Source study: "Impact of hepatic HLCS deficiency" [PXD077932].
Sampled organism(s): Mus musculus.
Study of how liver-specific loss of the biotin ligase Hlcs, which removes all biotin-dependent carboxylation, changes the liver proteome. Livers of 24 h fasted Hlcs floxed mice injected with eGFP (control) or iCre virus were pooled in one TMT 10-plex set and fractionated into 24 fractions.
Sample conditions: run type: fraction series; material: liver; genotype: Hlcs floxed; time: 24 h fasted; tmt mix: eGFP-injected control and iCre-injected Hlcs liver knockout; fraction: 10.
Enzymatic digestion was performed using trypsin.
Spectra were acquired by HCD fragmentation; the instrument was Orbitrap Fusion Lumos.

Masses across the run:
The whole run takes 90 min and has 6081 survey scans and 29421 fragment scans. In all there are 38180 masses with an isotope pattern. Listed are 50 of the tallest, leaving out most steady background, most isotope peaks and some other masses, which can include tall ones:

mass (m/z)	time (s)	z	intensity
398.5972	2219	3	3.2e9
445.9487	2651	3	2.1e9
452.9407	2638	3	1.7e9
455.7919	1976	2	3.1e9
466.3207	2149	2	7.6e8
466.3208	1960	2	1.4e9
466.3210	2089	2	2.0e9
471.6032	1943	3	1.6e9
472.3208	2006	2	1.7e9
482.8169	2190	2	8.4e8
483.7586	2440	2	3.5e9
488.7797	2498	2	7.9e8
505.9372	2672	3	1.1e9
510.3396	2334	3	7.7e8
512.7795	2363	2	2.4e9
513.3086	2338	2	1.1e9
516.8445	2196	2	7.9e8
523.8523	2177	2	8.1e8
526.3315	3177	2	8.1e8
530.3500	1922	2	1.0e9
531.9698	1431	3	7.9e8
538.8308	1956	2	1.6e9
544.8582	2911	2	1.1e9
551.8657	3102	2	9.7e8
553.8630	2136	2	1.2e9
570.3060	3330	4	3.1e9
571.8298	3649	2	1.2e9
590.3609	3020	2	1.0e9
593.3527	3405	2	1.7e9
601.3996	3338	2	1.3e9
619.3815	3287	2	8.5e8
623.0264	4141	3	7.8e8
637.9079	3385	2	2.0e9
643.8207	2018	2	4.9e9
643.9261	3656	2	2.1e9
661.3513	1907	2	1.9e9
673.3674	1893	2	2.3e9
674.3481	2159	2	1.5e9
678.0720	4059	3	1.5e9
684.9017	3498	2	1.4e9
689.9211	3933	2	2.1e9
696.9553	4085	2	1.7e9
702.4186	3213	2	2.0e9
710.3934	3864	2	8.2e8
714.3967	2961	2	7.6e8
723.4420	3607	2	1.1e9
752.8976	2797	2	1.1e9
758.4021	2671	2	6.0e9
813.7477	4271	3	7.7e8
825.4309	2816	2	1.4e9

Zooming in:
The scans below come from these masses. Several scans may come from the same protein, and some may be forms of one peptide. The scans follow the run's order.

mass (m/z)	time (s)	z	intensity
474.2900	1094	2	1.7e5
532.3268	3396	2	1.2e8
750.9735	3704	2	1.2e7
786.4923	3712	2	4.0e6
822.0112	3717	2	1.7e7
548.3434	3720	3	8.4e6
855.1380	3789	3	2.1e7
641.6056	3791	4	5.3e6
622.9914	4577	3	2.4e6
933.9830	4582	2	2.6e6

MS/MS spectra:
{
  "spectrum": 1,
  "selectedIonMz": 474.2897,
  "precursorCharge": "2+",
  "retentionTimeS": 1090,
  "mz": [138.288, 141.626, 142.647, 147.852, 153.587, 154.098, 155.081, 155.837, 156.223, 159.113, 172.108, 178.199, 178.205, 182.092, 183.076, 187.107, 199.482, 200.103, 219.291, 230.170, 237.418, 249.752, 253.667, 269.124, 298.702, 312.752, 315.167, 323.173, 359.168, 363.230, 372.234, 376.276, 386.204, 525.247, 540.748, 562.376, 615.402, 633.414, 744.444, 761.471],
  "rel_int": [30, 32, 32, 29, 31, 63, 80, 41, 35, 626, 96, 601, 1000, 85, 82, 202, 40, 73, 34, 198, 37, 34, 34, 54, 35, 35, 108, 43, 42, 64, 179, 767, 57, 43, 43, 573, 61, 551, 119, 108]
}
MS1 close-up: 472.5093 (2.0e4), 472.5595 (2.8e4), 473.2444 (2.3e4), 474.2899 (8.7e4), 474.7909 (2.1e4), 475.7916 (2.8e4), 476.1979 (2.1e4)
Peptide: SVQASVK(tmt) - high, 90%
Protein: Peroxisomal bifunctional enzyme (Ehhadh, Q9DBM2)
Explained peaks:
* 376.276 = y1
* 159.113 = a2
* 562.376 = y3
* 633.414 = y4
* 187.107 = b2
* 230.170 = whole tag
* 372.234 = y5-H2O++
* 744.444 = y5-NH3
* 761.471 = y5
* 315.167 = b3
* 172.108 = int(QA-CO)
* 200.103 = int(QA)
* 615.402 = y4-H2O
* 386.204 = b4

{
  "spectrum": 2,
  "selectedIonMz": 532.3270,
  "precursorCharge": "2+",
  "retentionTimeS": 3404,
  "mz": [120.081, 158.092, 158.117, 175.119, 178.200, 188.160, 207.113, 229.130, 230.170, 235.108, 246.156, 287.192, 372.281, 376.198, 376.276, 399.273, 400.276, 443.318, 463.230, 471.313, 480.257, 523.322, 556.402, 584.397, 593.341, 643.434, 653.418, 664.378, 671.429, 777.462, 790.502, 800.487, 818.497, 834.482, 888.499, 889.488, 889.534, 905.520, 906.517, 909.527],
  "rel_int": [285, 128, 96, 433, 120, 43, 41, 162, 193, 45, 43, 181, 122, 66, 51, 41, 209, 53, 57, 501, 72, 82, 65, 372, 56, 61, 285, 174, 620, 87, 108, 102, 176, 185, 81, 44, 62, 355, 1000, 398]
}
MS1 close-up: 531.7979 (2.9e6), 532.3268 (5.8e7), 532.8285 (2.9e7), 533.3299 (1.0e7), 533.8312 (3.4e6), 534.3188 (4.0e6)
Peptide: (tmt)-GIAISFAR - very high, 99%
Protein: Peroxisomal bifunctional enzyme (Ehhadh, Q9DBM2)
Explained peaks:
* 671.429 = b5
* 471.313 = b3
* 175.119 = y1
* 584.397 = b4
* 120.081 = F immonium
* 653.418 = b5-H2O
* 400.276 = b2
* 230.170 = whole tag
* 287.192 = b1
* 818.497 = b6
* 664.378 = y6
* 229.130 = y2-NH3
* 158.092 = y1-NH3
* 372.281 = a2
* 790.502 = a6
* 800.487 = b6-H2O
* 777.462 = y7
* 523.322 = precursor-H2O++
* 480.257 = y4
* 376.198 = y3-NH3
* 556.402 = a4
* 889.534 = b7
* 643.434 = a5
* 463.230 = y4-NH3
* 593.341 = y5
* 443.318 = a3
* 235.108 = int(SF)
* 246.156 = y2
* 207.113 = int(SF-CO)

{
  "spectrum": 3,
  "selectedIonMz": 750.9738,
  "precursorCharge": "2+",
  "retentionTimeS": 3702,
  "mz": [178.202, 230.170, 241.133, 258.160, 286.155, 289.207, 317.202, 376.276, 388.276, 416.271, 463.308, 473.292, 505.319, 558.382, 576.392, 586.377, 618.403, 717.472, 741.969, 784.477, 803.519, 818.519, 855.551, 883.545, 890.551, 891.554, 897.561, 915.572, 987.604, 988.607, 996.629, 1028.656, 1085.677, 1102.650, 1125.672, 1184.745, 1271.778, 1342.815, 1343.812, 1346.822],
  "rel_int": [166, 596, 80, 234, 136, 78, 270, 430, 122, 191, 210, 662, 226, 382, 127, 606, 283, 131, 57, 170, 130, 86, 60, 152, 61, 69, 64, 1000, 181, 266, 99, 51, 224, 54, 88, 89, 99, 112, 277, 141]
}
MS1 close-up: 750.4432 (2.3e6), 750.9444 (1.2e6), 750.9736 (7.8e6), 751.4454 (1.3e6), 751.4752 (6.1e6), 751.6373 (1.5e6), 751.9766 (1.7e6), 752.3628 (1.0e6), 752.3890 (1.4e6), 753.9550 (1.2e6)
Peptide: (tmt)-SVGLPTVLEK(tmt) - very high, 99%
Protein: Peroxisomal bifunctional enzyme (Ehhadh, Q9DBM2)
Explained peaks:
* 915.572 = y6
* 473.292 = b3
* 586.377 = b4
* 230.170 = whole tag
* 376.276 = y1
* 558.382 = a4
* 618.403 = y3
* 317.202 = b1
* 505.319 = y2
* 1085.677 = y8
* 416.271 = b2
* 784.477 = b6
* 883.545 = b7
* 717.472 = y4
* 388.276 = a2
* 996.629 = b8
* 1184.745 = y9
* 1125.672 = b9
* 818.519 = y5
* 289.207 = a1
* 897.561 = y6-H2O
* 855.551 = a7
* 741.969 = precursor-H2O++
* 1028.656 = y7

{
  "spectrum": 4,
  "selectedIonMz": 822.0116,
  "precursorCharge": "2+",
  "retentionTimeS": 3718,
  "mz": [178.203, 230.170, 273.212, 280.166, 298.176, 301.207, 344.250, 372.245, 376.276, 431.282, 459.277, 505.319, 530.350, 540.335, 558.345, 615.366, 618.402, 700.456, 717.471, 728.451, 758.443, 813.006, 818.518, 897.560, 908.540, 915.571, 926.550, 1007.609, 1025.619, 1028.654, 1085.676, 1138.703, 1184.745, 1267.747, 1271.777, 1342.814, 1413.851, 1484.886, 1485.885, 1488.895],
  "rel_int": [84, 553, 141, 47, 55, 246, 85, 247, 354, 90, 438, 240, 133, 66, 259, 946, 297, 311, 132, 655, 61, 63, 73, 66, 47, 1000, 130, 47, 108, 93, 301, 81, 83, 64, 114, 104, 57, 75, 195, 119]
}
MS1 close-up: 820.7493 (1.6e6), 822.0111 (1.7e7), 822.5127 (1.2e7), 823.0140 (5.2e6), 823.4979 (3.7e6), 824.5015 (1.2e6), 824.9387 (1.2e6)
Compared with scan 3, this peptide measures about 142.08 Da heavier. Shared peaks include scan 3's y2, y3, y4, y5, y6, y7, y8 and y9. Moved by the same mass: scan 3's b1 to 459.277 (b3 here), b2 to 558.345 (b4 here), b3 to 615.366 (b5 here), b4 to 728.451 (b6 here), b6 to 926.550 (b8 here).
Peptide: (tmt)-AASVGLPTVLEK(tmt) - very high, 99%
Protein: Peroxisomal bifunctional enzyme (Ehhadh, Q9DBM2)
Explained peaks:
* 915.571 = y6
* 615.366 = b5
* 728.451 = b6
* 230.170 = whole tag
* 459.277 = b3
* 376.276 = y1
* 700.456 = a6
* 1085.676 = y8
* 618.402 = y3
* 558.345 = b4
* 372.245 = b2
* 301.207 = b1
* 505.319 = y2
* 273.212 = a1
* 530.350 = a4
* 717.471 = y4
* 926.550 = b8
* 1271.777 = y10
* 1025.619 = b9
* 1342.814 = y11
* 1028.654 = y7
* 431.282 = a3
* 344.250 = a2
* 1184.745 = y9
* 1138.703 = b10
* 818.518 = y5
* 540.335 = b4-H2O
* 897.560 = y6-H2O
* 1267.747 = b11
* 813.006 = precursor-H2O++
* 298.176 = int(PTV)
* 1007.609 = b9-H2O
* 280.166 = int(PTV-H2O)
* 908.540 = b8-H2O

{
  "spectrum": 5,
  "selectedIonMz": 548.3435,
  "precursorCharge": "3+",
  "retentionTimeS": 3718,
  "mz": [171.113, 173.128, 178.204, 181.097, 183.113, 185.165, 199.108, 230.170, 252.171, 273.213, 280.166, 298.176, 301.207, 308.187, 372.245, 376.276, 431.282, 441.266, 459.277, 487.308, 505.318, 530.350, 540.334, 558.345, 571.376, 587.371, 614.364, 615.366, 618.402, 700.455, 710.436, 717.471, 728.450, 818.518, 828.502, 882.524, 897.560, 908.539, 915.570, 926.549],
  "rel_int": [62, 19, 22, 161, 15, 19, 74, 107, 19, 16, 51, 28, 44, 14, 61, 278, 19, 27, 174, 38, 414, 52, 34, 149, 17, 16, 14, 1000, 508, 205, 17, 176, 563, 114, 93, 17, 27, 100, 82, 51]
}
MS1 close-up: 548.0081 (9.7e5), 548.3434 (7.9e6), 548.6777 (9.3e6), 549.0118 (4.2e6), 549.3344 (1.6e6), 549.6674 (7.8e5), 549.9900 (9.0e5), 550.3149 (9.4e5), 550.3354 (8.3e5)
Same neutral mass as scan 4, in a different charge state and at about the same time. Shared peaks include scan 4's b6, b8, y1, y2, y3, y4, y5 and y6.
Peptide: (tmt)-AASVGLPTVLEK(tmt) - very high, 99%
Protein: Peroxisomal bifunctional enzyme (Ehhadh, Q9DBM2)
Explained peaks:
* 615.366 = b5
* 728.450 = b6
* 618.402 = y3
* 505.318 = y2
* 376.276 = y1
* 700.455 = a6
* 717.471 = y4
* 459.277 = b3
* 181.097 = int(PT-H2O)
* 558.345 = b4
* 818.518 = y5
* 230.170 = whole tag
* 908.539 = b8-H2O
* 915.570 = y6
* 199.108 = int(PT)
* 171.113 = int(GL)
* 372.245 = b2
* 530.350 = a4
* 926.549 = b8
* 280.166 = int(PTV-H2O)
* 301.207 = b1
* 487.308 = y2-H2O
* 540.334 = b4-H2O
* 298.176 = int(PTV)
* 897.560 = y6-H2O
* 441.266 = b3-H2O
* 431.282 = a3
* 710.436 = b6-H2O
* 587.371 = a5
* 273.213 = a1

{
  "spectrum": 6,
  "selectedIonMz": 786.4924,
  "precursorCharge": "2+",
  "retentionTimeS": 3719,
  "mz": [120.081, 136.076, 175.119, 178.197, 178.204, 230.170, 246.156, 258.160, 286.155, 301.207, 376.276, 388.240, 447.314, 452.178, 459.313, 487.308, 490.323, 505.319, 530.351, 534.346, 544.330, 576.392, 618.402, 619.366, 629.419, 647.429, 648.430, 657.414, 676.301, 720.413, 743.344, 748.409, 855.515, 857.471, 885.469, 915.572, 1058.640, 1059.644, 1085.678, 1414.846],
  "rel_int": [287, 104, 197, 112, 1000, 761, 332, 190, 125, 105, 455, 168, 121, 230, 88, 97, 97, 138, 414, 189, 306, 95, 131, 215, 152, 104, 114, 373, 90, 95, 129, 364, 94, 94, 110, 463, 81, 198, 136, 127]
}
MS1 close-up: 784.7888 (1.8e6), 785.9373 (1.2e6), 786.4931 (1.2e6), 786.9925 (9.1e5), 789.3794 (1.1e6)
Against scan 3, this peptide measures about 71.04 Da heavier. Recurring here: scan 3's y1, y2, y3, y6 and y8. Moved by the same mass: scan 3's b1 to 388.240 (b2 here), b2 to 487.308 (b3 here), b3 to 544.330 (b4 here), b4 to 657.414 (b5 here), b6 to 855.515 (b7 here).
Peptide: (tmt)-ASVGLPTVLEK(tmt) - very high, 99%
Protein: Peroxisomal bifunctional enzyme (Ehhadh, Q9DBM2)
Explained peaks:
* 230.170 = whole tag
* 915.572 = y6
* 376.276 = y1
* 657.414 = b5
* 544.330 = b4
* 388.240 = b2
* 629.419 = a5
* 505.319 = y2
* 1085.678 = y8
* 618.402 = y3
* 301.207 = b1
* 487.308 = b3
* 855.515 = b7
* 459.313 = a3

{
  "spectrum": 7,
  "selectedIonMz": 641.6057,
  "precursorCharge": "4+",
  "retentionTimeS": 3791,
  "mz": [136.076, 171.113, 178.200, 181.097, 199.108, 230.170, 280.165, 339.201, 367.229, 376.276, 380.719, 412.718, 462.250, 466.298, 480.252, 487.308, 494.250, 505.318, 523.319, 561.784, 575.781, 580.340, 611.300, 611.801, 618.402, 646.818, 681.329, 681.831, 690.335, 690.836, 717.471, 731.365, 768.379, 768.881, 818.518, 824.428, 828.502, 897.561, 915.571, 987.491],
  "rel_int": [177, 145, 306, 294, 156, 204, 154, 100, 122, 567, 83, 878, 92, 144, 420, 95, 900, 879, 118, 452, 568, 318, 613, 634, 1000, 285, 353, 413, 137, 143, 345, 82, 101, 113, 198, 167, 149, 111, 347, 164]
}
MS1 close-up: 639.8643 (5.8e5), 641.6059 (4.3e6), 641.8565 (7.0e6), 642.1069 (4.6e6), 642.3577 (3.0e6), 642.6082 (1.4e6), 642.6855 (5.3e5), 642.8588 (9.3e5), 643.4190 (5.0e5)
Against scan 5, the neutral mass is about 920.39 Da heavier. Shared peaks include that scan's y1, y2, y3, y4, y5 and y6.
Peptide: (tmt)-HVGGPM(ox)YYAASVGLPTVLEK(tmt) - very high, 99%
Protein: Peroxisomal bifunctional enzyme (Ehhadh, Q9DBM2)
Explained peaks:
* 618.402 = y3
* 494.250 = b7++
* 505.318 = y2
* 412.718 = b6++
* 611.801 = b9++ M+1
* 611.300 = b9++
* 575.781 = b8++
* 376.276 = y1
* 681.831 = b11-H2O++ M+1
* 681.329 = b11-H2O++
* 915.571 = y6
* 717.471 = y4
* 580.340 = b4
* 181.097 = int(PT-H2O)
* 646.818 = b10++
* 230.170 = whole tag
* 818.518 = y5
* 136.076 = Y immonium
* 824.428 = b6
* 987.491 = b7
* 199.108 = int(PT)
* 171.113 = int(GL)
* 466.298 = b2
* 690.836 = b11++ M+1
* 690.335 = b11++
* 367.229 = b1
* 523.319 = b3
* 768.881 = b13++ M+1
* 897.561 = y6-H2O
* 768.379 = b13++
* 339.201 = b5++
* 487.308 = y2-H2O

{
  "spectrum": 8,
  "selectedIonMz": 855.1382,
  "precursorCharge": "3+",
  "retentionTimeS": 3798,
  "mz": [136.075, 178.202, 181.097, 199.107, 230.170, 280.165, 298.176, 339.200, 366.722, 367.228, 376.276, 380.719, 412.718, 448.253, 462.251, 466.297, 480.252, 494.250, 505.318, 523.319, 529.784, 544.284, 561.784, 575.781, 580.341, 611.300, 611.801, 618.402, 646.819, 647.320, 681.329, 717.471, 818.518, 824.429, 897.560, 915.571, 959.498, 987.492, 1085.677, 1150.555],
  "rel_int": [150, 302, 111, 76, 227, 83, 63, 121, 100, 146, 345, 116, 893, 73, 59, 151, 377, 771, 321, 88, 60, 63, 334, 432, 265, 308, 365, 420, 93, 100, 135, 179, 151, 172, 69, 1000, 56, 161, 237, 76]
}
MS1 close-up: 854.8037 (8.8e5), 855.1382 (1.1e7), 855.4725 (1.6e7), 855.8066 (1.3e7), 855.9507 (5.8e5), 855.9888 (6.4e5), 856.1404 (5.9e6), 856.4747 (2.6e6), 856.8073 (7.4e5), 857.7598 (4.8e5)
The same neutral mass as scan 7, in a different charge state and at about the same time. The peaks in common include that scan's b9++, b10++, y1, y2, y3, y4, y5 and y6.
Peptide: (tmt)-HVGGPM(ox)YYAASVGLPTVLEK(tmt) - very high, 99%
Protein: Peroxisomal bifunctional enzyme (Ehhadh, Q9DBM2)
Explained peaks:
* 915.571 = y6
* 412.718 = b6++
* 494.250 = b7++
* 575.781 = b8++
* 618.402 = y3
* 611.801 = b9++ M+1
* 376.276 = y1
* 505.318 = y2
* 611.300 = b9++
* 580.341 = b4
* 1085.677 = y8
* 230.170 = whole tag
* 717.471 = y4
* 824.429 = b6
* 987.492 = b7
* 466.297 = b2
* 818.518 = y5
* 136.075 = Y immonium
* 367.228 = b1
* 681.329 = b11-H2O++
* 339.200 = b5++
* 181.097 = int(PT-H2O)
* 647.320 = b10++ M+1
* 646.819 = b10++
* 523.319 = b3
* 280.165 = int(PTV-H2O)
* 1150.555 = b8
* 199.107 = int(PT)
* 897.560 = y6-H2O
* 298.176 = int(PTV)
* 959.498 = a7

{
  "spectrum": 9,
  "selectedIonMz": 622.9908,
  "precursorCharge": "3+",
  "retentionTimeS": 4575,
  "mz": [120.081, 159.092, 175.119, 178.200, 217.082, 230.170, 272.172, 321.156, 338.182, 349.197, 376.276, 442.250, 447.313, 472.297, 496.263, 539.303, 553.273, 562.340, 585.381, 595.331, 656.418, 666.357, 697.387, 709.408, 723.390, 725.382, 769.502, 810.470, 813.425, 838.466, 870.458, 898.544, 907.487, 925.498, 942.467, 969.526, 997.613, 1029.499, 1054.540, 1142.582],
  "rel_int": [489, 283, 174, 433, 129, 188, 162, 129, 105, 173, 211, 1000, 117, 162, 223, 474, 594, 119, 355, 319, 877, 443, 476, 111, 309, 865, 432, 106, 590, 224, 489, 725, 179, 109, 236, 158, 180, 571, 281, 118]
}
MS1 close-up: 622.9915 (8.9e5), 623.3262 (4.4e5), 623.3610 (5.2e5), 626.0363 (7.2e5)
Peptide: (tmt)-PDPWLSEFLSQYR - very high, 99%
Protein: Peroxisomal bifunctional enzyme (Ehhadh, Q9DBM2)
Explained peaks:
* 442.250 = b2
* 725.382 = b4
* 553.273 = y4
* 813.425 = y6
* 1029.499 = y8
* 120.081 = F immonium
* 697.387 = a4
* 539.303 = b3
* 666.357 = y5
* 159.092 = W immonium
* 1054.540 = b7
* 942.467 = y7
* 838.466 = b5
* 230.170 = whole tag
* 907.487 = b6-H2O
* 175.119 = y1
* 217.082 = int(SE)
* 321.156 = y2-NH3
* 1142.582 = y9
* 925.498 = b6
* 810.470 = a5
* 338.182 = y2

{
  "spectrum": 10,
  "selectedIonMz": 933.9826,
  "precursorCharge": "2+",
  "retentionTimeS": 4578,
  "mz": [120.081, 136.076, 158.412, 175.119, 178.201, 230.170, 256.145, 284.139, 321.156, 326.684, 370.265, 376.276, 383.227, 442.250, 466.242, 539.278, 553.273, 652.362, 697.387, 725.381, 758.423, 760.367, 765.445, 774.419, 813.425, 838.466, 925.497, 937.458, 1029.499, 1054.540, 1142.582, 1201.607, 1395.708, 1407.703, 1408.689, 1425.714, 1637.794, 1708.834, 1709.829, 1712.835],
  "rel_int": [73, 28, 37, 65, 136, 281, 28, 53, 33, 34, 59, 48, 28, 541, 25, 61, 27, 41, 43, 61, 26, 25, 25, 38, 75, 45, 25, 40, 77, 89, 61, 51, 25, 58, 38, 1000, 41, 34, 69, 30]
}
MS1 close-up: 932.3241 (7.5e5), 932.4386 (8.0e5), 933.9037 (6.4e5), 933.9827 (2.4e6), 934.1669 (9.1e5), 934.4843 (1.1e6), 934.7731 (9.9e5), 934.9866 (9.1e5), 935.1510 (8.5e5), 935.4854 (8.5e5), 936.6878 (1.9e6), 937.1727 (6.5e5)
The same neutral mass as scan 9, at another charge and at about the same time. Shared peaks include scan 9's b5, b6, b7, y1, y4, y6, y8 and y9.
Peptide: (tmt)-PDPWLSEFLSQYR - very high, 99%
Protein: Peroxisomal bifunctional enzyme (Ehhadh, Q9DBM2)
Explained peaks:
* 1425.714 = y11
* 442.250 = b2
* 230.170 = whole tag
* 1054.540 = b7
* 1029.499 = y8
* 813.425 = y6
* 120.081 = F immonium
* 175.119 = y1
* 1142.582 = y9
* 725.381 = b4
* 1407.703 = y11-H2O
* 284.139 = int(PW)
* 1201.607 = b8
* 838.466 = b5
* 697.387 = a4
* 1408.689 = y11-NH3
* 321.156 = y2-NH3
* 136.076 = Y immonium
* 256.145 = int(PW-CO)
* 553.273 = y4
* 466.242 = y3
* 760.367 = int(PWLSEF)
* 925.497 = b6

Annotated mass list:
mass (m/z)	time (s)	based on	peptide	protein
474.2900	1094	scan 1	SVQASVK(tmt)	Ehhadh
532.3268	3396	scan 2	(tmt)-GIAISFAR	Ehhadh
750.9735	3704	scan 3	(tmt)-SVGLPTVLEK(tmt)	Ehhadh
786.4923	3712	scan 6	(tmt)-ASVGLPTVLEK(tmt)	Ehhadh
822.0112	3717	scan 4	(tmt)-AASVGLPTVLEK(tmt)	Ehhadh
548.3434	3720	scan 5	(tmt)-AASVGLPTVLEK(tmt)	Ehhadh
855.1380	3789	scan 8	(tmt)-HVGGPM(ox)YYAASVGLPTVLEK(tmt)	Ehhadh
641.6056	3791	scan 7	(tmt)-HVGGPM(ox)YYAASVGLPTVLEK(tmt)	Ehhadh
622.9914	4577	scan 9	(tmt)-PDPWLSEFLSQYR	Ehhadh
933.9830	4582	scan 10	(tmt)-PDPWLSEFLSQYR	Ehhadh

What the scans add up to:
- Scans 1, 2, 3, 4, 5, 6, 7, 8, 9 and 10: 7 peptides of Peroxisomal bifunctional enzyme (Ehhadh, Q9DBM2). These scans cover residues 234-240, 309-316, 587-599 and 654-673 of its 718 residues.